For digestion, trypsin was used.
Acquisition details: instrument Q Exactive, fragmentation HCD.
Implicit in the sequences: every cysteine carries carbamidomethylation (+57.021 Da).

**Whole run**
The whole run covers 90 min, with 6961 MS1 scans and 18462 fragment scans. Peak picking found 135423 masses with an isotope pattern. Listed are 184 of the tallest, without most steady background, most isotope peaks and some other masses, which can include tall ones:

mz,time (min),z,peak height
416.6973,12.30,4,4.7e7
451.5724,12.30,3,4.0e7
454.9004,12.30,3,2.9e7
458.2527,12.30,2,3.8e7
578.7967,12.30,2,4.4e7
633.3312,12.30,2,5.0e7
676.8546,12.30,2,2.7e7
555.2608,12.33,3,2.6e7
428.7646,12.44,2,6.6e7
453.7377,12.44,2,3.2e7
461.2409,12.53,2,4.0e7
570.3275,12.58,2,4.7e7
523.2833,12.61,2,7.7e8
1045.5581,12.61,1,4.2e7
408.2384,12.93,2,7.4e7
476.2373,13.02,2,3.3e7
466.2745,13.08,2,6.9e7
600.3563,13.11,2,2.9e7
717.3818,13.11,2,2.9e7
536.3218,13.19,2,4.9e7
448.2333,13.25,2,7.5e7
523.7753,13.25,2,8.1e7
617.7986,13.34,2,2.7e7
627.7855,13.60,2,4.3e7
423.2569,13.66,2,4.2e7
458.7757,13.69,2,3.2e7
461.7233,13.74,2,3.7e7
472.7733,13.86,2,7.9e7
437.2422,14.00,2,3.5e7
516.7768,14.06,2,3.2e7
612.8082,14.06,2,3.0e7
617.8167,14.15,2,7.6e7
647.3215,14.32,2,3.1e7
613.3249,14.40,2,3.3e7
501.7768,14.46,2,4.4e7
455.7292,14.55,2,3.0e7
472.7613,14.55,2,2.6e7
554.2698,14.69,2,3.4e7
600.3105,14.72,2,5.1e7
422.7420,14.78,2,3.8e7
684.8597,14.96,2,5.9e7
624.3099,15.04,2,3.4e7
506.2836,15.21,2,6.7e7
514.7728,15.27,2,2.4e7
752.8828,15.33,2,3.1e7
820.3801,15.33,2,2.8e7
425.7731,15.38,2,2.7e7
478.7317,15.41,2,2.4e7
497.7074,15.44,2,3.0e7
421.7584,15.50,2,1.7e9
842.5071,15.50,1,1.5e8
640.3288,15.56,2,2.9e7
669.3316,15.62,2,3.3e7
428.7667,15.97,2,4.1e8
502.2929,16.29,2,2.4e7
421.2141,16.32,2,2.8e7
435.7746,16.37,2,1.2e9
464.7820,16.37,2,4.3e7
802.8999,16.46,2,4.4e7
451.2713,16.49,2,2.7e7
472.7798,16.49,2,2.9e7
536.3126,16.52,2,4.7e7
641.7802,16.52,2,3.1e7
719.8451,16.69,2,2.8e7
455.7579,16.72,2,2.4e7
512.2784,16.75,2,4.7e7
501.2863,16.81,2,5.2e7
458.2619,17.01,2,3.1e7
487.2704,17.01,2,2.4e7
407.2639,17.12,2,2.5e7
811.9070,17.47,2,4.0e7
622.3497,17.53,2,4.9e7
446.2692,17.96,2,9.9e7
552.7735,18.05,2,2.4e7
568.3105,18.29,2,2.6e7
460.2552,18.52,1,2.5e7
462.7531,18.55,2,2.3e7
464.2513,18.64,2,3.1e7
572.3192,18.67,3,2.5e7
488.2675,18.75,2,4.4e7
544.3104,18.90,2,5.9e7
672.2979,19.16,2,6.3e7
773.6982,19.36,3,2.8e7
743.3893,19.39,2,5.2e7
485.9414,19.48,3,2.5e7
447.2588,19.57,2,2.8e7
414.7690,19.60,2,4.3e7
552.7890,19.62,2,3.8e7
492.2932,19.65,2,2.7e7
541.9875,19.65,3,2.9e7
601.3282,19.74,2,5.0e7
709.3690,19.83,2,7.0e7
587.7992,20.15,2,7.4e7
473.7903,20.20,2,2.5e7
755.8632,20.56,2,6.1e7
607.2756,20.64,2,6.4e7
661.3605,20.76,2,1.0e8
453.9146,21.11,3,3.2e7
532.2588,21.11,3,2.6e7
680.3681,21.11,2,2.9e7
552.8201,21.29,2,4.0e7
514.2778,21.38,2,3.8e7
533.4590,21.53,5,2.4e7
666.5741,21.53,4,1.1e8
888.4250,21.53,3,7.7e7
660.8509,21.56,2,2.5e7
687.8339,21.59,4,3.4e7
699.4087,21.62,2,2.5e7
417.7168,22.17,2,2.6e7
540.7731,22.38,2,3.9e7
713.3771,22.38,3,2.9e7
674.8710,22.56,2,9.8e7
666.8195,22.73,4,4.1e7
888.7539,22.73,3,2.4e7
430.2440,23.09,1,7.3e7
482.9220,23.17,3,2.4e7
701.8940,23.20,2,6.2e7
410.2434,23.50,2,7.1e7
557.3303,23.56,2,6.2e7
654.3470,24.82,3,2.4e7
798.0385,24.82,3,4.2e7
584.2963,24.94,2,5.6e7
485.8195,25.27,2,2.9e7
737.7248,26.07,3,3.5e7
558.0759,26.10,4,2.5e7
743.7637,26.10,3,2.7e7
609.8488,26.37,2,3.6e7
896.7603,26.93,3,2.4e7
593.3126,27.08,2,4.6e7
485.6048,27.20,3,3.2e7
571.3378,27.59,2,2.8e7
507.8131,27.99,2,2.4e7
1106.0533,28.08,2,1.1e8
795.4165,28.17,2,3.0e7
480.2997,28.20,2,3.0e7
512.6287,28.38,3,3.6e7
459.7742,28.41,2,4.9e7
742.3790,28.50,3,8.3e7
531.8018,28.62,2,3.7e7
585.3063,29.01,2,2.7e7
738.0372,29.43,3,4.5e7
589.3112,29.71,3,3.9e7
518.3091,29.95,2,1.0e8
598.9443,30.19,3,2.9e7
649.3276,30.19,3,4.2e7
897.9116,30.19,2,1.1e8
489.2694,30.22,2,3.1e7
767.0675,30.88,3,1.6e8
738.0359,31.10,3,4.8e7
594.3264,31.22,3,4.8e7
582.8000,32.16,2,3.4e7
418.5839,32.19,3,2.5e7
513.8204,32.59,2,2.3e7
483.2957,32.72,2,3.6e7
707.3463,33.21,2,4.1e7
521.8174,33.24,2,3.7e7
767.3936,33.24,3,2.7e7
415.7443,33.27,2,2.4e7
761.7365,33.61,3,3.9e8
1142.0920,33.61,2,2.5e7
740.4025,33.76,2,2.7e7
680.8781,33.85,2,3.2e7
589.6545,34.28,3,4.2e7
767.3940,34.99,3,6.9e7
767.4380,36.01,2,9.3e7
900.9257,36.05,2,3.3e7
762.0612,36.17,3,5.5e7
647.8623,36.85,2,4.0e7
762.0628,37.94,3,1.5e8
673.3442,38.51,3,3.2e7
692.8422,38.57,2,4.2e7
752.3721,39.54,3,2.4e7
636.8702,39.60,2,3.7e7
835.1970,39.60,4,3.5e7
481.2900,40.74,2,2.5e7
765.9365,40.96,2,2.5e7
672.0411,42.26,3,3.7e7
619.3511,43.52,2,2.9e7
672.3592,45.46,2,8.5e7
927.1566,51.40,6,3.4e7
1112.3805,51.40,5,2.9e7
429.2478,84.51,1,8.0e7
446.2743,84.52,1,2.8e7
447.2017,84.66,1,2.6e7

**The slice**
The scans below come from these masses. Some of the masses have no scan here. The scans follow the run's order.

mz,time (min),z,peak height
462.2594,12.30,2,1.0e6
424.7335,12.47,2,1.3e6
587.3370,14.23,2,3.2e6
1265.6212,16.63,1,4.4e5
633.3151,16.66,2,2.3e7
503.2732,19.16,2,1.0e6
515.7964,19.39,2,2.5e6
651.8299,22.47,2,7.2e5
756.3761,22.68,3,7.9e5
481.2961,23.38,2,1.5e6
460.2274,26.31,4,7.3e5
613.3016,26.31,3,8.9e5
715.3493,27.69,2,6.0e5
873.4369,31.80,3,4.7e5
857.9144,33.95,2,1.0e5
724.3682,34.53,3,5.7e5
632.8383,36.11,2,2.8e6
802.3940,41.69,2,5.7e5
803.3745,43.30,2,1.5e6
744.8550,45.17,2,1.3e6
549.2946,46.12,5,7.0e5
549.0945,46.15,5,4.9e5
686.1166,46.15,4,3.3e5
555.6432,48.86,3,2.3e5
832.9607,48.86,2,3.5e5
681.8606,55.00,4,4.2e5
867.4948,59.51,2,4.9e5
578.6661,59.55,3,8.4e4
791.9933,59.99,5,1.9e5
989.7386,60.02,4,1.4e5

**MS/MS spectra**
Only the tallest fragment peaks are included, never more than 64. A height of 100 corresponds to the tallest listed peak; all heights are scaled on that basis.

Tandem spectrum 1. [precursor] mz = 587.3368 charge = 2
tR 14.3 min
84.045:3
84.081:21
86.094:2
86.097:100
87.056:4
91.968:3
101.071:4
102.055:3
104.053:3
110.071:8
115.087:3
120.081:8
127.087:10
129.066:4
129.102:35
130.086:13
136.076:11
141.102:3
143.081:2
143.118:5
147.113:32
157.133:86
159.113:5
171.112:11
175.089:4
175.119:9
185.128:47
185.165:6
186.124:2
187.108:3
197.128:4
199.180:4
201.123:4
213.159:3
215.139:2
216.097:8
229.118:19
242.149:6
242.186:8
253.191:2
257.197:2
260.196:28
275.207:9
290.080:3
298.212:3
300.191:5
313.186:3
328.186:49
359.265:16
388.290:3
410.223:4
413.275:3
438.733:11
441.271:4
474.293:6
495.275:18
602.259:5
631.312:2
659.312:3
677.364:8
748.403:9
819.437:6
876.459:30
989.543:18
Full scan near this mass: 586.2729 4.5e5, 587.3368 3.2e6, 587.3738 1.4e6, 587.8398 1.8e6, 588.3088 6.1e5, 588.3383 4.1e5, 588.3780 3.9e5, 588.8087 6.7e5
Potential peptides:
1. AILGAACELKK	near certain, 99%
Assigned peaks: 84.045 [imm(E-18)]; 84.081 [imm(K-17)]; 86.097 [imm(L/I)]; 101.071 [internal-GA-28]; 102.055 [imm(E)]; 115.087 [internal-AA-28]; 129.066 [internal-GA]; 129.102 [y1-18]; 130.086 [y1-17]; 143.081 [internal-AA]; 143.118 [internal-LG-28]; 147.113 [y1]; 157.133 [a2]; 171.112 [internal-LG]; 185.128 [b2]; 242.149 [internal-LGA]; 242.186 [internal-LK]; 257.197 [y2-18]; 275.207 [y2]; 290.080 [internal-CE]; 298.212 [b3]; 313.186 [internal-LGAA]; 388.290 [y3]; 410.223 [y7(2+)]; 438.733 [y8(2+)]; 495.275 [y9(2+)]; 677.364 [y5]; 748.403 [y6]; 819.437 [y7]; 876.459 [y8]; 989.543 [y9]

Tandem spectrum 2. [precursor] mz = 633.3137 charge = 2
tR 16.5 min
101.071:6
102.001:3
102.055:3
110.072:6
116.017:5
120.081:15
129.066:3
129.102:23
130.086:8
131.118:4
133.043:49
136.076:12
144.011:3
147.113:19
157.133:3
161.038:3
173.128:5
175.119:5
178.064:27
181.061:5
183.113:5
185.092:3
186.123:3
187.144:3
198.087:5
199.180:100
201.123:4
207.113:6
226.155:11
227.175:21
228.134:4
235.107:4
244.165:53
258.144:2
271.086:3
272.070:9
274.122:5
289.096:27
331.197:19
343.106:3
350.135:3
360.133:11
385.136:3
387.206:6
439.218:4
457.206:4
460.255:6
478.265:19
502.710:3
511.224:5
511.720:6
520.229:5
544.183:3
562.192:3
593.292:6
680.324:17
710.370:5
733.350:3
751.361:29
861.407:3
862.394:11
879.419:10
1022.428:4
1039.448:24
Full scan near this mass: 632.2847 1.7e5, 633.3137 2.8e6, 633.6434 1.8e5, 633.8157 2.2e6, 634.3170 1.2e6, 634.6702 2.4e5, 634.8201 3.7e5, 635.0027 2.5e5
Potential peptides:
1. LICQASDFSPK	near certain, 99%
Assigned peaks: 101.071 [imm(Q)]; 120.081 [imm(F)]; 129.102 [y1-18]; 130.086 [y1-17]; 133.043 [imm(C(cam))]; 147.113 [y1]; 185.092 [internal-SP]; 199.180 [a2]; 207.113 [internal-FS-28]; 226.155 [y2-18]; 227.175 [b2]; 235.107 [internal-FS]; 244.165 [y2]; 274.122 [internal-IC]; 289.096 [internal-CQ]; 331.197 [y3]; 350.135 [internal-SDF]; 360.133 [internal-CQA]; 387.206 [b3]; 460.255 [y4-18]; 478.265 [y4]; 511.224 [y9-18(2+)]; 511.720 [y9-17(2+)]; 520.229 [y9(2+)]; 593.292 [y5]; 680.324 [y6]; 733.350 [y7-18]; 751.361 [y7]; 861.407 [y8-18]; 862.394 [y8-17]; 879.419 [y8]; 1022.428 [y9-17]; 1039.448 [y9]

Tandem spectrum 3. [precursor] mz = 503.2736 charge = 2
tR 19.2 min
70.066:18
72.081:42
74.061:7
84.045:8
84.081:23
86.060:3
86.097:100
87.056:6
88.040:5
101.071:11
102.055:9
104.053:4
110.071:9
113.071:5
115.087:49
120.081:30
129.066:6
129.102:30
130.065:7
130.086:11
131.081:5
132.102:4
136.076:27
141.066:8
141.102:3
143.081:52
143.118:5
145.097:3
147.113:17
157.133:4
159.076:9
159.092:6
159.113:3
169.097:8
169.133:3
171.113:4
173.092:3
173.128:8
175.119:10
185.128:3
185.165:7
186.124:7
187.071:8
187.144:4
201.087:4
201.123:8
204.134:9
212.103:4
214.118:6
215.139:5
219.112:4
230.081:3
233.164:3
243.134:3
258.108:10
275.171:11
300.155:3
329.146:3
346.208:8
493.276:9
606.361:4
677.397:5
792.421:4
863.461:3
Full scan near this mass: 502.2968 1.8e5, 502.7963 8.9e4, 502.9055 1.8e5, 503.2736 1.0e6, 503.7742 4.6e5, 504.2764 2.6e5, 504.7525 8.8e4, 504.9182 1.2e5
Potential peptides:
1. AAADALFAAGK	toss-up, 50%
2. AAADAIFAAGK	toss-up, 50%
The I/L forms fit the peaks equally well.
Assigned peaks (top candidate): 84.081 [imm(K-17)]; 86.097 [imm(L/I)]; 88.040 [imm(D)]; 101.071 [internal-AG-28]; 115.087 [a2]; 120.081 [imm(F)]; 129.066 [internal-AG]; 129.102 [y1-18]; 130.086 [y1-17]; 143.081 [b2]; 147.113 [y1]; 157.133 [internal-AL-28]; 159.076 [internal-AD-28]; 185.128 [internal-AL]; 186.124 [a3]; 187.071 [internal-AD]; 204.134 [y2]; 214.118 [b3]; 219.112 [internal-FA]; 258.108 [internal-AAD]; 275.171 [y3]; 300.155 [internal-DAL]; 329.146 [b4]; 346.208 [y4]; 493.276 [y5]; 606.361 [y6]; 677.397 [y7]; 792.421 [y8]; 863.461 [y9]

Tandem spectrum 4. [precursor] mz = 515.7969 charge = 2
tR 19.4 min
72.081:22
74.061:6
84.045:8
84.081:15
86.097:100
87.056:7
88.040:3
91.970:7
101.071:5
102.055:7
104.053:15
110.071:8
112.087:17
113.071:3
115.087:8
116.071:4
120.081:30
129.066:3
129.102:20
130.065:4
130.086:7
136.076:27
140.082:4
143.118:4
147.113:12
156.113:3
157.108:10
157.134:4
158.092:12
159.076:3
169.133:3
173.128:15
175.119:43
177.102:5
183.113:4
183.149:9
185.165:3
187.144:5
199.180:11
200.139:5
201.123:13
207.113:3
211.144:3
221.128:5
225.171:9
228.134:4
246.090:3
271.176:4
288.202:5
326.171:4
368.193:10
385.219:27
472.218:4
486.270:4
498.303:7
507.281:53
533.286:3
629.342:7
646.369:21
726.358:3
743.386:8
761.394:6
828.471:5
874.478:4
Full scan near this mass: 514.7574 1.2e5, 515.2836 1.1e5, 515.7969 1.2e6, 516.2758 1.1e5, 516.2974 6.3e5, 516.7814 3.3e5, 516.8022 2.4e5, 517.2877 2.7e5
Potential peptides:
1. RLDIMNLR	near certain, 99%
Assigned peaks: 86.097 [imm(L/I)]; 87.056 [imm(N)]; 88.040 [imm(D)]; 104.053 [imm(M)]; 112.087 [imm(R-17)]; 157.108 [y1-18]; 158.092 [y1-17]; 175.119 [y1]; 200.139 [internal-NL-28]; 228.134 [internal-NL]; 246.090 [internal-MN]; 271.176 [y2-17]; 288.202 [y2]; 368.193 [b3-17]; 385.219 [b3]; 498.303 [b4]; 507.281 [prec-17(2+)]; 533.286 [y4]; 629.342 [b5]; 646.369 [y5]; 726.358 [b6-17]; 743.386 [b6]; 761.394 [y6]; 874.478 [y7]

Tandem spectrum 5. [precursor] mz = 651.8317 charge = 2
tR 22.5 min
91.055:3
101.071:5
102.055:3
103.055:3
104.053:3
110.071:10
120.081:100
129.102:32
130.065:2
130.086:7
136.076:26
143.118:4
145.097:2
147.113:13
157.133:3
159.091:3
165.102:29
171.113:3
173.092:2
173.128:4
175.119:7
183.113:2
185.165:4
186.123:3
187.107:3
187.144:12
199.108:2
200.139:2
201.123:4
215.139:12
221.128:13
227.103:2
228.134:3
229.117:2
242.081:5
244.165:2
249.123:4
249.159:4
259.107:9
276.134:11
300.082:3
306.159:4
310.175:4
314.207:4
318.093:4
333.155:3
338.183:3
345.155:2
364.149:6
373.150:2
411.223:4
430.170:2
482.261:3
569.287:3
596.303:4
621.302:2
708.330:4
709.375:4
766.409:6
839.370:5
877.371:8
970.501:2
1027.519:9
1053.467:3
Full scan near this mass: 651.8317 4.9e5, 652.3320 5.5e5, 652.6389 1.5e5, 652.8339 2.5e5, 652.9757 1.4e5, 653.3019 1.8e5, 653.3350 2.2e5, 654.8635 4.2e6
Potential peptides:
1. FQGGFGLNATYK	toss-up, 50%
2. FQGGFGINATYK	toss-up, 50%
The I/L forms fit the peaks equally well.
Assigned peaks (top candidate): 101.071 [imm(Q)]; 120.081 [imm(F)]; 129.102 [y1-18]; 130.086 [y1-17]; 136.076 [imm(Y)]; 143.118 [internal-GL-28]; 145.097 [internal-AT-28]; 147.113 [y1]; 171.113 [internal-GL]; 173.092 [internal-AT]; 200.139 [internal-LN-28]; 228.134 [internal-LN]; 259.107 [b2-17]; 276.134 [b2]; 310.175 [y2]; 333.155 [b3]; 373.150 [b4-17]; 411.223 [y3]; 482.261 [y4]; 569.287 [y11-18(2+)]; 596.303 [y5]; 766.409 [y7]; 970.501 [y9]; 1027.519 [y10]

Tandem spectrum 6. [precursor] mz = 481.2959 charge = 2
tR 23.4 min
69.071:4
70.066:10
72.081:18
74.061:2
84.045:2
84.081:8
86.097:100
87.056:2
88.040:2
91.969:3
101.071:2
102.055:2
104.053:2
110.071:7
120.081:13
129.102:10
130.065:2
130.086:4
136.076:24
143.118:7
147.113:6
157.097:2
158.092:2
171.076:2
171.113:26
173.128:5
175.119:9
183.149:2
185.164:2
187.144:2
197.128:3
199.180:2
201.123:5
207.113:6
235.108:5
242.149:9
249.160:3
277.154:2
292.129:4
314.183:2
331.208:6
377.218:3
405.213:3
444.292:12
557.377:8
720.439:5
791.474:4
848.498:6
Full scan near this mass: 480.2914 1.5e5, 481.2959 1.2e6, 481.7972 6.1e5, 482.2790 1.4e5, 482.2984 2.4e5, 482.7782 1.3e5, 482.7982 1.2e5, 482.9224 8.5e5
Potential peptides:
1. IGAYIIGVR	near certain, 99%
Assigned peaks: 72.081 [imm(V)]; 86.097 [imm(L/I)]; 129.102 [internal-GV-28]; 136.076 [imm(Y)]; 143.118 [a2]; 157.097 [internal-GV]; 158.092 [y1-17]; 171.113 [b2]; 175.119 [y1]; 207.113 [internal-AY-28]; 235.108 [internal-AY]; 242.149 [b3]; 249.160 [internal-YI-28]; 277.154 [internal-YI]; 292.129 [internal-GAY]; 314.183 [y3-17]; 331.208 [y3]; 377.218 [a4]; 405.213 [b4]; 444.292 [y4]; 557.377 [y5]; 720.439 [y6]; 791.474 [y7]; 848.498 [y8]

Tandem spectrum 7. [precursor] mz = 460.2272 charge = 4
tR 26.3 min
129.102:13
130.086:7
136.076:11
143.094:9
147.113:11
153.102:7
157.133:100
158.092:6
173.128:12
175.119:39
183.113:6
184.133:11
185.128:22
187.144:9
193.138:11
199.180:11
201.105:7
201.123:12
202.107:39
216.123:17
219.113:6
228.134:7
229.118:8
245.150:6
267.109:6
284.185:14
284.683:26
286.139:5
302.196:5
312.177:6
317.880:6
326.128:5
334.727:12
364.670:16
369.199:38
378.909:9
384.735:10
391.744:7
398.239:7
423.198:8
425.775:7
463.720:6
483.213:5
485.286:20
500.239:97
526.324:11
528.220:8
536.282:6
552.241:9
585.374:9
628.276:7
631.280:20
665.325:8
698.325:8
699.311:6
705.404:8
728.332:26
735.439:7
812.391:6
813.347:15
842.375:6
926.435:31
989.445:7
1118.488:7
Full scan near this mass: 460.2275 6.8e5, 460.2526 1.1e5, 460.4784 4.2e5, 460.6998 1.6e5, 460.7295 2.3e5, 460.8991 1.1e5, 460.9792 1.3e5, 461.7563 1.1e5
Potential peptides:
1. AIIDGLHEFNPMMGHR	near certain, 99%
Assigned peaks: 157.133 [a2]; 158.092 [y1-17]; 175.119 [y1]; 185.128 [b2]; 201.123 [internal-ID-28]; 229.118 [internal-ID]; 267.109 [internal-HE]; 286.139 [internal-IDG]; 312.177 [y2]; 326.128 [internal-MGH]; 364.670 [y6(2+)]; 369.199 [y3]; 423.198 [internal-DGLH]; 483.213 [y4-17]; 500.239 [y4]; 528.220 [internal-HEFN]; 628.276 [y10(2+)]; 631.280 [y5]; 728.332 [y6]; 842.375 [y7]; 989.445 [y8]; 1118.488 [y9]

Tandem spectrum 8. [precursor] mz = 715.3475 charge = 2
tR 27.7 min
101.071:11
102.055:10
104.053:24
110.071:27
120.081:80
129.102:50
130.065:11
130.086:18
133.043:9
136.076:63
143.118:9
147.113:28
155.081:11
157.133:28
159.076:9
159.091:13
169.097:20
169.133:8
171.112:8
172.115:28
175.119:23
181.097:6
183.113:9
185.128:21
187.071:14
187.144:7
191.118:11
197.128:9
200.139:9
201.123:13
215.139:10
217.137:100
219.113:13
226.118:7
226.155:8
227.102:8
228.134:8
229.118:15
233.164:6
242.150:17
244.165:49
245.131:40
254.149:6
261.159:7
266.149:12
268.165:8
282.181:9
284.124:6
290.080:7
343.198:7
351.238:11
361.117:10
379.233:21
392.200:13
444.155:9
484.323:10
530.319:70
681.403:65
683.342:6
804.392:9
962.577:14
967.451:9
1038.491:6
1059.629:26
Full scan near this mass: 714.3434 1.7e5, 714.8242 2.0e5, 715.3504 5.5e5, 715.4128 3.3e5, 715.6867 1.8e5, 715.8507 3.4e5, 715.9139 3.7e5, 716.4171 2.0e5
Potential peptides:
1. MLFAYCEATVPK	near certain, 99%
Assigned peaks: 102.055 [imm(E)]; 104.053 [imm(M)]; 120.081 [imm(F)]; 129.102 [y1-18]; 130.086 [y1-17]; 133.043 [imm(C(cam))]; 136.076 [imm(Y)]; 147.113 [y1]; 217.137 [a2]; 226.155 [y2-18]; 244.165 [y2]; 245.131 [b2]; 361.117 [internal-CEA]; 392.200 [b3]; 804.392 [y7]; 967.451 [y8]; 1038.491 [y9]

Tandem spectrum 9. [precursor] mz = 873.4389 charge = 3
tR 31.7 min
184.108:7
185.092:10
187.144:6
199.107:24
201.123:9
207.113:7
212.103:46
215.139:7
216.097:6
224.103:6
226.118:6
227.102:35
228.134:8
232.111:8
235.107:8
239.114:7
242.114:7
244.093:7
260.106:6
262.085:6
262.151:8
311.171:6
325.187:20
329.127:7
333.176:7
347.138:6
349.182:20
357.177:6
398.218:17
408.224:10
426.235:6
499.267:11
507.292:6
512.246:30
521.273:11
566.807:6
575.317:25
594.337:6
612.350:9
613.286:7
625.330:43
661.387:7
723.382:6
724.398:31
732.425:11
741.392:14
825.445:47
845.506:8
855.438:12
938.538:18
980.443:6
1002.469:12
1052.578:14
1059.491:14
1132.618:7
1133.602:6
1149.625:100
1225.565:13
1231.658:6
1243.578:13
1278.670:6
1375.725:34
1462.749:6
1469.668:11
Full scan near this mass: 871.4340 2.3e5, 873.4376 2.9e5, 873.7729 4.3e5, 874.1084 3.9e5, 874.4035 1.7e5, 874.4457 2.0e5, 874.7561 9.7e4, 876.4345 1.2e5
Potential peptides:
1. FLHTLENM(+15.99)GPSPEPNLTVLYSSR	near certain, 99%
Assigned peaks: 184.108 [internal-PN-28]; 185.092 [internal-PS]; 187.144 [internal-TL-28]; 199.107 [internal-PE-28]; 201.123 [internal-TV]; 212.103 [internal-PN]; 215.139 [internal-TL]; 216.097 [internal-EN-28]; 224.103 [internal-GPS-18]; 227.102 [internal-PE]; 228.134 [internal-NL]; 239.114 [internal-HT]; 242.114 [internal-GPS]; 244.093 [internal-EN]; 262.085 [internal-NM(+15.99)]; 262.151 [y2]; 325.187 [internal-PNL]; 349.182 [y3]; 357.177 [internal-LEN]; 398.218 [b3]; 426.235 [internal-PNLT]; 499.267 [b4]; 512.246 [y4]; 566.807 [y10-17(2+)]; 575.317 [y10(2+)]; 594.337 [b5-18]; 612.350 [b5]; 613.286 [b11-18(2+)]; 625.330 [y5]; 723.382 [b6-18]; 724.398 [y6]; 741.392 [b6]; 825.445 [y7]; 855.438 [b7]; 938.538 [y8]; 1002.469 [b8]; 1052.578 [y9]; 1059.491 [b9]; 1149.625 [y10]; 1225.565 [b11-18]; 1243.578 [b11]; 1278.670 [y11]; 1375.725 [y12]; 1462.749 [y13]; 1469.668 [b13]

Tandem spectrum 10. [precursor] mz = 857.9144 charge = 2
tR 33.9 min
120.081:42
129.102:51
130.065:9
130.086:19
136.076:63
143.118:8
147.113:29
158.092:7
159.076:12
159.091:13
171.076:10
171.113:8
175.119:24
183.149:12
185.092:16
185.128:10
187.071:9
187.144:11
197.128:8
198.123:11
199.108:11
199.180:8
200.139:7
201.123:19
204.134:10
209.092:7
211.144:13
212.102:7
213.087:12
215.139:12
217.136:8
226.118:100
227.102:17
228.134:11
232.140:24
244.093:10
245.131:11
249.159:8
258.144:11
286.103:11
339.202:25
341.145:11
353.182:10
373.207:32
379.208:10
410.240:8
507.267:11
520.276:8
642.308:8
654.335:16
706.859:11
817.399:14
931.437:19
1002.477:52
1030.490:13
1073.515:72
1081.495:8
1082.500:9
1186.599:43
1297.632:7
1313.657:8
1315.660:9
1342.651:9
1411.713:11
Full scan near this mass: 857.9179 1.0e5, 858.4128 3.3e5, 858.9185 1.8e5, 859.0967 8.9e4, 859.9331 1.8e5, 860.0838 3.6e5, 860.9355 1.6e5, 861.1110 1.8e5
Potential peptides:
1. TSDPQLAANYFQFGR	near certain, 99%
Assigned peaks: 120.081 [imm(F)]; 136.076 [imm(Y)]; 158.092 [y1-17]; 171.076 [b2-18]; 175.119 [y1]; 232.140 [y2]; 286.103 [b3-18]; 339.202 [internal-PQL]; 341.145 [internal-DPQ]; 379.208 [y3]; 410.240 [internal-PQLA]; 507.267 [y4]; 642.308 [b6]; 654.335 [y5]; 817.399 [y6]; 931.437 [y7]; 1002.477 [y8]; 1073.515 [y9]; 1186.599 [y10]; 1297.632 [y11-17]; 1411.713 [y12]

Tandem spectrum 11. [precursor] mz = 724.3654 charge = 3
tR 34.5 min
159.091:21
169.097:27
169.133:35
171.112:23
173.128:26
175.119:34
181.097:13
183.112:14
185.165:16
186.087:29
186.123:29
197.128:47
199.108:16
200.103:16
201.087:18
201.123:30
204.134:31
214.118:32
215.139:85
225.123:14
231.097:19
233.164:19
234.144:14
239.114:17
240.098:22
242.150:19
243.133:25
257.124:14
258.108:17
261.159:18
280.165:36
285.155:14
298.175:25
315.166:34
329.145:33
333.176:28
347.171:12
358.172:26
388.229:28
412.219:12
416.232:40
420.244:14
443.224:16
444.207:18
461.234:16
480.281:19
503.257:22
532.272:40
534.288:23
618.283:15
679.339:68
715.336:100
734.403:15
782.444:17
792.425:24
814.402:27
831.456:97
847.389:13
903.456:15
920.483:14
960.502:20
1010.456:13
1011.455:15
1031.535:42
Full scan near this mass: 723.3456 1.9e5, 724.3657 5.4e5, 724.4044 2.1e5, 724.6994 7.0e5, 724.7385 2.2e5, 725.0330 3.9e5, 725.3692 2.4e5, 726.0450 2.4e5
Potential peptides:
1. VNDFKQDYLQQIFAQEGK	near certain, 99%
Assigned peaks: 186.123 [a2]; 204.134 [y2]; 214.118 [b2]; 315.166 [y3-18]; 329.145 [b3]; 333.176 [y3]; 347.171 [internal-FAQ]; 358.172 [b6-17(2+)]; 443.224 [y4-18]; 444.207 [y4-17]; 461.234 [y4]; 532.272 [y5]; 679.339 [y6]; 715.336 [b6-17]; 792.425 [y7]; 847.389 [b7]; 903.456 [y8-17]; 920.483 [y8]; 1010.456 [b8]; 1011.455 [b8 M+1]

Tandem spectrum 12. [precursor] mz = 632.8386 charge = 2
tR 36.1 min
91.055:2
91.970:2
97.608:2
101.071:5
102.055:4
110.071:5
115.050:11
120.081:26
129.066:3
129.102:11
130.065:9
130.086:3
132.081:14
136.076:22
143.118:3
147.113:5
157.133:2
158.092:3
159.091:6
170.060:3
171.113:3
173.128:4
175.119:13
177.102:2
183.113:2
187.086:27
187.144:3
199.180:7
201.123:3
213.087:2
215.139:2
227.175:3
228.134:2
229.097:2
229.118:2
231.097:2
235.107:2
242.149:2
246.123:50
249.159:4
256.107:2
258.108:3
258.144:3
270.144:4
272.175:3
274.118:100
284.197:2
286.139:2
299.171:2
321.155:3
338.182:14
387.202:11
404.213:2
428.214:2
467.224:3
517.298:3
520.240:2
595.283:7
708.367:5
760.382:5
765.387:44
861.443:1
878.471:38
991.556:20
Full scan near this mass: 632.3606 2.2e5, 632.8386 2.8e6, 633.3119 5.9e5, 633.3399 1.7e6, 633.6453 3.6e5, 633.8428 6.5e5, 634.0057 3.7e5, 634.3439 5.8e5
Potential peptides:
1. SWILGLQEYR	near certain, 99%
Assigned peaks: 101.071 [imm(Q)]; 102.055 [imm(E)]; 136.076 [imm(Y)]; 143.118 [internal-LG-28]; 158.092 [y1-17]; 159.091 [imm(W)]; 171.113 [internal-LG]; 175.119 [y1]; 199.180 [internal-IL-28]; 227.175 [internal-IL]; 242.149 [internal-LQ]; 246.123 [a2]; 256.107 [b2-18]; 258.108 [internal-QE]; 274.118 [b2]; 284.197 [internal-ILG]; 299.171 [internal-GLQ]; 321.155 [y2-17]; 338.182 [y2]; 387.202 [b3]; 428.214 [internal-GLQE]; 467.224 [y3]; 595.283 [y4]; 708.367 [y5]; 765.387 [y6]; 861.443 [y7-17]; 878.471 [y7]; 991.556 [y8]

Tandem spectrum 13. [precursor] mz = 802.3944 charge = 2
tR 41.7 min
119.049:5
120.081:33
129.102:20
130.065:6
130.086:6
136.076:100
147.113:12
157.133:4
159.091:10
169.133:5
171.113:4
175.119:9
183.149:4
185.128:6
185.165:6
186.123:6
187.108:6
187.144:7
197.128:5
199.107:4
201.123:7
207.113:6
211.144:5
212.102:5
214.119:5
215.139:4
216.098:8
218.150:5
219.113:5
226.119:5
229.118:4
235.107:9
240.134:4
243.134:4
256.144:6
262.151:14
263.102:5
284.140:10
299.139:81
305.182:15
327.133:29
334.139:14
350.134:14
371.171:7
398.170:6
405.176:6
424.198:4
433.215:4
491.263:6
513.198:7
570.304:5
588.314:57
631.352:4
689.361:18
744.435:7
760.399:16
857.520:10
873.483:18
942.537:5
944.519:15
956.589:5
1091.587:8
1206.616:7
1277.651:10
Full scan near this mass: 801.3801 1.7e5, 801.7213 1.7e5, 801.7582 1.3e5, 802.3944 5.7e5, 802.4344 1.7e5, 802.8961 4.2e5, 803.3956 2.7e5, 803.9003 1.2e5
Potential peptides:
1. YYADFALATPWSAK	near certain, 99%
Assigned peaks: 120.081 [imm(F)]; 129.102 [y1-18]; 130.086 [y1-17]; 136.076 [imm(Y)]; 147.113 [y1]; 157.133 [internal-AL-28]; 159.091 [imm(W)]; 171.113 [internal-TP-28]; 185.128 [internal-AL]; 199.107 [internal-TP]; 201.123 [y2-17]; 207.113 [internal-YA-28]; 218.150 [y2]; 219.113 [internal-FA]; 235.107 [internal-YA]; 256.144 [internal-PW-28]; 263.102 [internal-DF]; 284.140 [internal-PW]; 299.139 [a2]; 305.182 [y3]; 327.133 [b2]; 334.139 [internal-ADF]; 350.134 [internal-YAD]; 371.171 [internal-PWS]; 398.170 [b3]; 405.176 [internal-ADFA]; 491.263 [y4]; 513.198 [b4]; 570.304 [y5-18]; 588.314 [y5]; 689.361 [y6]; 760.399 [y7]; 873.483 [y8]; 944.519 [y9]; 1091.587 [y10]; 1206.616 [y11]; 1277.651 [y12]

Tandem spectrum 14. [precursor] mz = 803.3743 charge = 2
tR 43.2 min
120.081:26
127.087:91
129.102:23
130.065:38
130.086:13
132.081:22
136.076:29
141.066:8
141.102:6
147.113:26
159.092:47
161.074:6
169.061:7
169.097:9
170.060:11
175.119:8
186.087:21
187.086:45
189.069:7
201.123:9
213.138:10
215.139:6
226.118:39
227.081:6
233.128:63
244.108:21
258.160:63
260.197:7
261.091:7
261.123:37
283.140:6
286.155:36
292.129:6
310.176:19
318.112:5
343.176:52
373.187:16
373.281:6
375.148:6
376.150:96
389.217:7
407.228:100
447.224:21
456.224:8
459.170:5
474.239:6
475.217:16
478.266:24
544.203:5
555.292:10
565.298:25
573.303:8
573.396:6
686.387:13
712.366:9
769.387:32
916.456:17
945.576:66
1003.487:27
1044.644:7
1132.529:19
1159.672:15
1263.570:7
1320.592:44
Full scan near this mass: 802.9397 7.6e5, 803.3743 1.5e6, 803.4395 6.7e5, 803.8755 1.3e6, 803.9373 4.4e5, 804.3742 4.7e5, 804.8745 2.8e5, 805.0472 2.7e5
Potential peptides:
1. VWGMESFGFSAPYK	near certain, 99%
Assigned peaks: 120.081 [imm(F)]; 129.102 [y1-18]; 130.086 [y1-17]; 136.076 [imm(Y)]; 141.102 [internal-AP-28]; 147.113 [y1]; 159.092 [imm(W)]; 161.074 [internal-GM-28]; 169.097 [internal-AP]; 189.069 [internal-GM]; 233.128 [internal-PY-28]; 244.108 [internal-WG]; 258.160 [a2]; 261.091 [internal-ME]; 261.123 [internal-PY]; 286.155 [b2]; 292.129 [internal-SFG]; 310.176 [y2]; 318.112 [internal-GME]; 343.176 [b3]; 375.148 [internal-WGM]; 389.217 [y3-18]; 407.228 [y3]; 478.266 [y4]; 565.298 [y5]; 712.366 [y6]; 769.387 [y7]; 916.456 [y8]; 1003.487 [y9]; 1132.529 [y10]; 1263.570 [y11]; 1320.592 [y12]

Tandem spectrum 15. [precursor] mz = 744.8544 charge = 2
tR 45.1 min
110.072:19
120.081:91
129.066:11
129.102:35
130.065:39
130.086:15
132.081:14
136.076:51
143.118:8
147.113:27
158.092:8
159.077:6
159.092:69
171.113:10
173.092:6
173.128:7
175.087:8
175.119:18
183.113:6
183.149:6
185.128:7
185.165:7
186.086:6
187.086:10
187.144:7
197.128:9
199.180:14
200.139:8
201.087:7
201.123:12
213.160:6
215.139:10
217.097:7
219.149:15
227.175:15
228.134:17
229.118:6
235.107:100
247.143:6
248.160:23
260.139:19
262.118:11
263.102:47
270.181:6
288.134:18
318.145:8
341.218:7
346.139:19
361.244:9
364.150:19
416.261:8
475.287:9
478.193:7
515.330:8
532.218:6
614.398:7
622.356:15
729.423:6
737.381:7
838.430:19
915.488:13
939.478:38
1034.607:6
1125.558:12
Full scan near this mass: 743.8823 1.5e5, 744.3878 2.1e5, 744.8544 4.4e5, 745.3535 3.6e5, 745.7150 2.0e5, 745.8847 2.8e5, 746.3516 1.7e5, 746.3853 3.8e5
Potential peptides:
1. DFTWTTDFNLTK	near certain, 99%
Assigned peaks: 120.081 [imm(F)]; 129.102 [y1-18]; 130.086 [y1-17]; 147.113 [y1]; 159.092 [imm(W)]; 187.144 [internal-LT-28]; 197.128 [internal-LT-18]; 200.139 [internal-NL-28]; 215.139 [internal-LT]; 228.134 [internal-NL]; 235.107 [a2]; 248.160 [y2]; 260.139 [internal-TW-28]; 262.118 [internal-FN]; 263.102 [b2]; 288.134 [internal-TW]; 346.139 [b3-18]; 361.244 [y3]; 364.150 [b3]; 475.287 [y4]; 478.193 [internal-TDFN]; 532.218 [b4-18]; 622.356 [y5]; 737.381 [y6]; 838.430 [y7]; 939.478 [y8]; 1125.558 [y9]

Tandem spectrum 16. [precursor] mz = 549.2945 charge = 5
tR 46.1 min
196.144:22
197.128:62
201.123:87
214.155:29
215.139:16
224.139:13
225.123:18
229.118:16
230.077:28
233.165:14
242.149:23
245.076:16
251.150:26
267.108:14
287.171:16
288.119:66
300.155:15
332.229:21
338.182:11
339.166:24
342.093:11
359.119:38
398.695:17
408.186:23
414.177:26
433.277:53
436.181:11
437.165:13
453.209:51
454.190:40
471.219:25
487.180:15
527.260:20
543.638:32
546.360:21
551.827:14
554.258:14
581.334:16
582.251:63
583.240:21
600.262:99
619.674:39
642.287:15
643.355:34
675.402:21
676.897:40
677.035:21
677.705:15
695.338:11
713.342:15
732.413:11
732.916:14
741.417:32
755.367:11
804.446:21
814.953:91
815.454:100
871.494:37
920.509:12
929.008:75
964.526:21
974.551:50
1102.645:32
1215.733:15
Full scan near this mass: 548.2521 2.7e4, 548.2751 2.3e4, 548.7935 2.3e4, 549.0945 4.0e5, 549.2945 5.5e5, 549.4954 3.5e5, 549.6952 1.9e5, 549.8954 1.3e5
Potential peptides:
1. QINDEITADIFEHLKGLEEITGKK as its M+1 isotope	near certain, 99%
Assigned peaks: 197.128 [internal-IT-18]; 201.123 [internal-DI-28]; 214.155 [a2]; 215.139 [internal-IT]; 224.139 [b2-18]; 225.123 [b2-17]; 229.118 [internal-DI]; 230.077 [internal-ND]; 242.149 [b2]; 245.076 [internal-DE]; 251.150 [internal-HL]; 267.108 [internal-EH]; 287.171 [internal-TGK]; 288.119 [internal-TAD]; 300.155 [internal-ADI]; 332.229 [y3]; 338.182 [b3-18]; 339.166 [b3-17]; 359.119 [internal-NDE]; 414.177 [internal-FEH]; 433.277 [y4]; 453.209 [b4-18]; 454.190 [b4-17]; 471.219 [b4]; 527.260 [internal-IFEH]; 543.638 [y14(3+)]; 546.360 [y5]; 551.827 [y10(2+)]; 581.334 [y15(3+)]; 582.251 [b5-18]; 583.240 [b5-17]; 600.262 [b5]; 619.674 [y16(3+)]; 643.355 [y17(3+)]; 675.402 [y6]; 676.897 [y12(2+)]; 677.035 [y18(3+)]; 695.338 [b6-18]; 713.342 [b6]; 732.413 [y13-18(2+)]; 732.916 [y13-18(2+) M+1]; 741.417 [y13(2+)]; 804.446 [y7]; 814.953 [y14(2+)]; 815.454 [y14(2+) M+1]; 871.494 [y15(2+)]; 929.008 [y16(2+)]; 964.526 [y17(2+)]; 974.551 [y9]; 1102.645 [y10]; 1215.733 [y11]

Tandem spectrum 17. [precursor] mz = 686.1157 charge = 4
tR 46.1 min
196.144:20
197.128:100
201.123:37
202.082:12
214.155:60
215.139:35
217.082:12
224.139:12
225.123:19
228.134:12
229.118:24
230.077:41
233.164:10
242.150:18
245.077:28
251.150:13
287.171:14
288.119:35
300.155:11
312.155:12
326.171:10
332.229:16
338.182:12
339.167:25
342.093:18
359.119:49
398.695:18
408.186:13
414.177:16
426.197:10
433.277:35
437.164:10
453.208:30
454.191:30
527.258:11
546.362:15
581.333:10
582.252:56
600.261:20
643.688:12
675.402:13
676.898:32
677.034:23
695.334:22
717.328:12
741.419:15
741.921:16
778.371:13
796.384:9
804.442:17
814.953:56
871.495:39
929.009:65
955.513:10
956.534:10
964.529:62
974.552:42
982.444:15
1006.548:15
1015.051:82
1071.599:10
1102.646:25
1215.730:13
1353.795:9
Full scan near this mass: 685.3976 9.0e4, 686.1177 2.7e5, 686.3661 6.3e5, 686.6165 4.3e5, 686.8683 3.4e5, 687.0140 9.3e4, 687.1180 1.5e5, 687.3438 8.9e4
Potential peptides:
1. QINDEITADIFEHLKGLEEITGKK	near certain, 99%
Assigned peaks: 197.128 [internal-IT-18]; 201.123 [internal-DI-28]; 202.082 [internal-ND-28]; 214.155 [a2]; 215.139 [internal-IT]; 217.082 [internal-DE-28]; 224.139 [b2-18]; 225.123 [b2-17]; 228.134 [internal-IN]; 229.118 [internal-DI]; 230.077 [internal-ND]; 242.150 [b2]; 245.077 [internal-DE]; 251.150 [internal-HL]; 287.171 [internal-TGK]; 288.119 [internal-TAD]; 300.155 [internal-ADI]; 332.229 [y3]; 338.182 [b3-18]; 339.167 [b3-17]; 359.119 [internal-NDE]; 414.177 [internal-FEH]; 433.277 [y4]; 453.208 [b4-18]; 454.191 [b4-17]; 527.258 [internal-IFEH]; 546.362 [y5]; 581.333 [y15(3+)]; 582.252 [b5-18]; 600.261 [b5]; 675.402 [y6]; 676.898 [y12(2+)]; 677.034 [y18(3+)]; 695.334 [b6-18]; 741.419 [y13(2+)]; 741.921 [y13(2+) M+1]; 796.384 [b7-18]; 804.442 [y7]; 814.953 [y14(2+)]; 871.495 [y15(2+)]; 929.009 [y16(2+)]; 955.513 [y17-18(2+)]; 956.534 [y9-18]; 964.529 [y17(2+)]; 974.552 [y9]; 982.444 [b9-18]; 1015.051 [y18(2+)]; 1071.599 [y19(2+)]; 1102.646 [y10]; 1215.730 [y11]

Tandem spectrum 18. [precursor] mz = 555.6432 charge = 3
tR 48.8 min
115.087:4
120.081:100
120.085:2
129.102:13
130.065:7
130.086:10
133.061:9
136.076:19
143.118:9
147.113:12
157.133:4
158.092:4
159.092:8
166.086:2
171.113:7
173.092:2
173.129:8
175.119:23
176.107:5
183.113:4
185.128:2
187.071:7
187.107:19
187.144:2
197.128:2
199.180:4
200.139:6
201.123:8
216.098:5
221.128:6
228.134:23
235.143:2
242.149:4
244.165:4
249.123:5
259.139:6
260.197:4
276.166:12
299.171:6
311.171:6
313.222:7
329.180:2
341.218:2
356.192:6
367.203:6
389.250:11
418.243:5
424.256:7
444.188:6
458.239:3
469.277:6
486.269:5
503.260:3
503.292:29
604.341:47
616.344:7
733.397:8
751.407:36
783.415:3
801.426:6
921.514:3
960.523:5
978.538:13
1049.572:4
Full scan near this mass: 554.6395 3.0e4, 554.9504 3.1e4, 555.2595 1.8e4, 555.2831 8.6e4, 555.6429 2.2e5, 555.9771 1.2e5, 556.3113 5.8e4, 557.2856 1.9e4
Potential peptides:
1. IGGLQFAGGLFTNLTR	near certain, 99%
Assigned peaks: 120.081 [imm(F)]; 143.118 [a2]; 158.092 [y1-17]; 171.113 [b2]; 175.119 [y1]; 200.139 [a3]; 216.098 [internal-TN]; 221.128 [internal-FT-28]; 228.134 [b3]; 242.149 [internal-LQ]; 249.123 [internal-FT]; 259.139 [y2-17]; 276.166 [y2]; 299.171 [internal-GLQ]; 311.171 [internal-TNL-18]; 313.222 [a4]; 329.180 [internal-TNL]; 341.218 [b4]; 356.192 [internal-GGLQ]; 367.203 [y6-18(2+)]; 389.250 [y3]; 469.277 [b5]; 486.269 [y4-17]; 503.292 [y4]; 604.341 [y5]; 616.344 [b6]; 733.397 [y6-18]; 751.407 [y6]; 783.415 [b9-18]; 801.426 [b9]; 921.514 [y8]; 960.523 [y9-18]; 978.538 [y9]; 1049.572 [y10]

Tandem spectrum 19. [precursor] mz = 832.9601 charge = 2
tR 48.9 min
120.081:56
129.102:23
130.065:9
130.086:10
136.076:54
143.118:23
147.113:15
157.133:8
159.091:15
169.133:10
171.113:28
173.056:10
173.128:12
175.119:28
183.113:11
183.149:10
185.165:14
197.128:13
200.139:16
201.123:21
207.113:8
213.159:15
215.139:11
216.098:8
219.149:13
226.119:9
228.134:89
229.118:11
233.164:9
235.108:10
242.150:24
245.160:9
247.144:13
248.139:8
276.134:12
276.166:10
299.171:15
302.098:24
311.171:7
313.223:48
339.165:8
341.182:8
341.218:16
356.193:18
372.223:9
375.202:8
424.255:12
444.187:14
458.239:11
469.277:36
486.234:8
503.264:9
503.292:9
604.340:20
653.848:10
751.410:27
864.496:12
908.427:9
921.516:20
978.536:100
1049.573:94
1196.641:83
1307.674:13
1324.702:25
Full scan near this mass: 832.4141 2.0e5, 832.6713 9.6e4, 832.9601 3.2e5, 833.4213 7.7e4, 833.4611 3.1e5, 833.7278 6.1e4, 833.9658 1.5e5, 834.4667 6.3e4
Same neutral mass as scan 18, at another charge and at about the same time. Recurring here: that scan's y1, y2, y4, y5, y6, y8, y9 and y10.
Potential peptides:
1. IGGLQFAGGLFTNLTR	near certain, 99%
Assigned peaks: 120.081 [imm(F)]; 143.118 [a2]; 171.113 [b2]; 175.119 [y1]; 197.128 [internal-LT-18]; 200.139 [a3]; 215.139 [internal-LT]; 216.098 [internal-TN]; 228.134 [b3]; 242.150 [internal-LQ]; 248.139 [internal-QF-28]; 276.134 [internal-QF]; 276.166 [y2]; 299.171 [internal-GLQ]; 313.223 [a4]; 341.218 [b4]; 356.193 [internal-GGLQ]; 372.223 [y3-17]; 375.202 [internal-GGLF]; 469.277 [b5]; 503.292 [y4]; 604.340 [y5]; 653.848 [y12-18(2+)]; 751.410 [y6]; 864.496 [y7]; 921.516 [y8]; 978.536 [y9]; 1049.573 [y10]; 1196.641 [y11]; 1307.674 [y12-17]; 1324.702 [y12]

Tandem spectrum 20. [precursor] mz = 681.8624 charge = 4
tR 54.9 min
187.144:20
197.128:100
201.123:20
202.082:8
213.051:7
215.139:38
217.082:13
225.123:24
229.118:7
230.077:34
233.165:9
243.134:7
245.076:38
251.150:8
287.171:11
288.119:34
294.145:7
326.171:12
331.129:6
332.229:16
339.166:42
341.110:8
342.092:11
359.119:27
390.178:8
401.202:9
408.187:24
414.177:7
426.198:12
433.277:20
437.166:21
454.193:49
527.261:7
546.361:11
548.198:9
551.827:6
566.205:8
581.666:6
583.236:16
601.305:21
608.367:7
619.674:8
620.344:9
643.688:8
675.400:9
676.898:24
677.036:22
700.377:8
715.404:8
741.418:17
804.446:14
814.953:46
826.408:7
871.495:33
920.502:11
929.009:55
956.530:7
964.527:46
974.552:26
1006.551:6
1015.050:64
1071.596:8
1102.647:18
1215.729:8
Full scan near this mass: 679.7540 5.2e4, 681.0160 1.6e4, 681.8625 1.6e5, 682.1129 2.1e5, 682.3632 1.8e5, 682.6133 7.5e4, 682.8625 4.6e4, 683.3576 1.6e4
Relative to scan 17, the neutral mass is about 17.01 Da lighter. The peaks in common include scan 17's y13(2+), y14(2+), y15(2+), y16(2+), y17(2+), y18(2+), y18(3+) and y19(2+). Moved by the same mass: that scan's b5 to 583.236.
Potential peptides:
1. (-17.03)-QINDEITADIFEHLKGLEEITGKK	near certain, 99%
Assigned peaks: 187.144 [internal-IT-28]; 197.128 [a2]; 201.123 [internal-DI-28]; 202.082 [internal-ND-28]; 215.139 [internal-IT]; 217.082 [internal-DE-28]; 225.123 [b2]; 229.118 [internal-DI]; 230.077 [internal-ND]; 243.134 [internal-EI]; 245.076 [internal-DE]; 251.150 [internal-HL]; 287.171 [internal-TGK]; 288.119 [internal-TAD]; 332.229 [y3]; 339.166 [b3]; 341.110 [internal-NDE-18]; 359.119 [internal-NDE]; 401.202 [internal-ITAD]; 414.177 [internal-FEH]; 426.198 [a4]; 433.277 [y4]; 437.166 [b4-17]; 454.193 [b4]; 527.261 [internal-IFEH]; 546.361 [y5]; 551.827 [y10(2+)]; 566.205 [b5-17]; 583.236 [b5]; 608.367 [y11(2+)]; 619.674 [y16(3+)]; 675.400 [y6]; 676.898 [y12(2+)]; 677.036 [y18(3+)]; 741.418 [y13(2+)]; 804.446 [y7]; 814.953 [y14(2+)]; 871.495 [y15(2+)]; 920.502 [y16-17(2+)]; 929.009 [y16(2+)]; 964.527 [y17(2+)]; 974.552 [y9]; 1015.050 [y18(2+)]; 1071.596 [y19(2+)]; 1102.647 [y10]; 1215.729 [y11]

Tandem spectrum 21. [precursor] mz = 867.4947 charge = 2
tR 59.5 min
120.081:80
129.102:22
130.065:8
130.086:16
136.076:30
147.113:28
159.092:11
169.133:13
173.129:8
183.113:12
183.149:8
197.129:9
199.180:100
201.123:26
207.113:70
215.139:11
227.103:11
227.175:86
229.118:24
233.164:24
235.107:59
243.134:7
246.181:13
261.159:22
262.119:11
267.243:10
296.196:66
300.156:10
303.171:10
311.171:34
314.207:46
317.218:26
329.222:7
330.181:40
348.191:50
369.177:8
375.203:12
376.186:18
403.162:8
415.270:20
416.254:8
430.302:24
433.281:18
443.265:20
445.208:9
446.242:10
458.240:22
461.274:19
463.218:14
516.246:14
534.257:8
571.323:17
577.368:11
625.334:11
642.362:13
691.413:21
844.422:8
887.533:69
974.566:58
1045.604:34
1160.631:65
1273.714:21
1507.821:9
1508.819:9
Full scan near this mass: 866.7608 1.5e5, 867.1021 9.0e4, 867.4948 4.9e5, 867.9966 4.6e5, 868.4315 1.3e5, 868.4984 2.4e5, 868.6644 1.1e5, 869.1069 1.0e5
Potential peptides:
1. LLSFLDASPVNFLAVK	near certain, 99%
Assigned peaks: 120.081 [imm(F)]; 129.102 [y1-18]; 130.086 [y1-17]; 147.113 [y1]; 169.133 [internal-PV-28]; 173.129 [internal-LS-28]; 183.113 [internal-LS-18]; 197.129 [internal-PV]; 199.180 [a2]; 201.123 [internal-LS]; 207.113 [internal-SF-28]; 227.175 [b2]; 229.118 [internal-LD]; 233.164 [internal-FL-28]; 235.107 [internal-SF]; 246.181 [y2]; 261.159 [internal-FL]; 262.119 [internal-NF]; 296.196 [b3-18]; 300.156 [internal-LDA]; 311.171 [internal-PVN]; 314.207 [b3]; 317.218 [y3]; 330.181 [internal-LSF-18]; 348.191 [internal-LSF]; 375.203 [internal-NFL]; 376.186 [internal-FLD]; 430.302 [y4]; 433.281 [a4]; 443.265 [b4-18]; 446.242 [internal-NFLA]; 458.240 [internal-PVNF]; 461.274 [b4]; 463.218 [internal-SFLD]; 571.323 [internal-PVNFL]; 577.368 [y5]; 642.362 [internal-PVNFLA]; 691.413 [y6]; 887.533 [y8]; 974.566 [y9]; 1045.604 [y10]; 1160.631 [y11]; 1273.714 [y12]; 1507.821 [y14]; 1508.819 [y14 M+1]

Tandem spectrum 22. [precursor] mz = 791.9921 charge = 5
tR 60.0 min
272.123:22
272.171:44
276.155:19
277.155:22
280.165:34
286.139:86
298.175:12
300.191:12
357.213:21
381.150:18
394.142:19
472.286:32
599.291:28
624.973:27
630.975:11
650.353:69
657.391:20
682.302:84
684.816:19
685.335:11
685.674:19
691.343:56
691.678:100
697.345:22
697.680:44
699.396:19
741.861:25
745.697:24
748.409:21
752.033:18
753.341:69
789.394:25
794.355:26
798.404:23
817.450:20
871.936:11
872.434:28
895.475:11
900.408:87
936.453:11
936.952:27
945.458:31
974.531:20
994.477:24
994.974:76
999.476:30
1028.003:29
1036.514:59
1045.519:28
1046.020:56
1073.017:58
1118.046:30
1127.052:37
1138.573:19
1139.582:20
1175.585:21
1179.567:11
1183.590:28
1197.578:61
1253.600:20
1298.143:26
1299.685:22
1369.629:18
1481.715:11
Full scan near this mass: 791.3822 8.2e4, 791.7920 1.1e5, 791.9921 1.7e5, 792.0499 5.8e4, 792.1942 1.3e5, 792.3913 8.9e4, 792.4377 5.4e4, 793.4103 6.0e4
Potential peptides:
1. ENHWQVKPDRDLLEEVTYLVEYPTVFAGSFDEK as its M+2 isotope	very likely, 90%
Assigned peaks: 276.155 [y2]; 280.165 [internal-PTV-18]; 298.175 [internal-PTV]; 381.150 [b3]; 599.291 [y11(2+)]; 682.302 [y6]; 697.345 [b17(3+)]; 697.680 [b17(3+) M+1]; 753.341 [y7]; 789.394 [b19(3+)]; 794.355 [b6]; 871.936 [b14-18(2+)]; 872.434 [b14-18(2+) M+1]; 900.408 [y8]; 936.453 [b15-18(2+)]; 936.952 [b15-17(2+)]; 945.458 [b15(2+)]; 999.476 [y9]; 1036.514 [b17-18(2+)]; 1045.519 [b17(2+)]; 1046.020 [b17(2+) M+1]; 1118.046 [b18-18(2+)]; 1127.052 [b18(2+)]; 1179.567 [y11-18]; 1183.590 [b19(2+)]; 1197.578 [y11]

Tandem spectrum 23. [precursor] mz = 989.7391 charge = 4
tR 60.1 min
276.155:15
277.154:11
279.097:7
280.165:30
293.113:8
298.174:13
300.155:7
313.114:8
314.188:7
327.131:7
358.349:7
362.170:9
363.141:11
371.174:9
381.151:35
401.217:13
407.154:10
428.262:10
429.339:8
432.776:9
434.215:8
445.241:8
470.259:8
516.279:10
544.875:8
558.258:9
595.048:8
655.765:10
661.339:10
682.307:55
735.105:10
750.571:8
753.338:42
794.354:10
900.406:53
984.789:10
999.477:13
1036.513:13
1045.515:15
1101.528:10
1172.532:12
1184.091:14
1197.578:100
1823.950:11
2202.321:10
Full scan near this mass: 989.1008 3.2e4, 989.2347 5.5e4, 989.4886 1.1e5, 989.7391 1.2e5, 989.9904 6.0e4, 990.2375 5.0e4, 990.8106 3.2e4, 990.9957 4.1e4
Potential peptides:
1. ENHWQVKPDRDLLEEVTYLVEYPTVFAGSFDEK as its M+2 isotope	very likely, 90%
Assigned peaks: 276.155 [y2]; 277.154 [internal-YL]; 280.165 [internal-PTV-18]; 293.113 [internal-EY]; 298.174 [internal-PTV]; 362.170 [internal-YPT]; 363.141 [b3-18]; 381.151 [b3]; 407.154 [internal-GSFD]; 445.241 [internal-PTVF]; 516.279 [internal-PTVFA]; 682.307 [y6]; 753.338 [y7]; 794.354 [b6]; 900.406 [y8]; 999.477 [y9]; 1036.513 [b17-18(2+)]; 1045.515 [b17(2+)]; 1197.578 [y11]

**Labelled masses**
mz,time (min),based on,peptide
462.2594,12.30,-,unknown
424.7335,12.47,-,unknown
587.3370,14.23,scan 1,AILGAACELKK
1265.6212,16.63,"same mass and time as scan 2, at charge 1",LICQASDFSPK
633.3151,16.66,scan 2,LICQASDFSPK
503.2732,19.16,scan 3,AAADALFAAGK (I or L uncertain)
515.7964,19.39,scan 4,RLDIMNLR
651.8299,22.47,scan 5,FQGGFGLNATYK (I or L uncertain)
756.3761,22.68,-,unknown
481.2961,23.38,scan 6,IGAYIIGVR
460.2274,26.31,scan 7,AIIDGLHEFNPMMGHR
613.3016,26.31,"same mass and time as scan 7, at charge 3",AIIDGLHEFNPMMGHR
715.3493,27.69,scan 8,MLFAYCEATVPK
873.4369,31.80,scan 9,FLHTLENM(+15.99)GPSPEPNLTVLYSSR
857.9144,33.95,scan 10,TSDPQLAANYFQFGR
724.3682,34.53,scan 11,VNDFKQDYLQQIFAQEGK
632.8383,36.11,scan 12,SWILGLQEYR
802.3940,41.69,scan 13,YYADFALATPWSAK
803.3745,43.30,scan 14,VWGMESFGFSAPYK
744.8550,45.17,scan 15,DFTWTTDFNLTK
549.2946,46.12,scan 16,QINDEITADIFEHLKGLEEITGKK as its M+1 isotope
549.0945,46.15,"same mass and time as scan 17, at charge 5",QINDEITADIFEHLKGLEEITGKK
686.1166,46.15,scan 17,QINDEITADIFEHLKGLEEITGKK
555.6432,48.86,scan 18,IGGLQFAGGLFTNLTR
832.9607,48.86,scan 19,IGGLQFAGGLFTNLTR
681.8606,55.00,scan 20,(-17.03)-QINDEITADIFEHLKGLEEITGKK
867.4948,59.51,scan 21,LLSFLDASPVNFLAVK
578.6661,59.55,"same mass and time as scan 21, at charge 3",LLSFLDASPVNFLAVK
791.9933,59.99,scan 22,ENHWQVKPDRDLLEEVTYLVEYPTVFAGSFDEK as its M+2 isotope
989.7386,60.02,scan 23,ENHWQVKPDRDLLEEVTYLVEYPTVFAGSFDEK as its M+2 isotope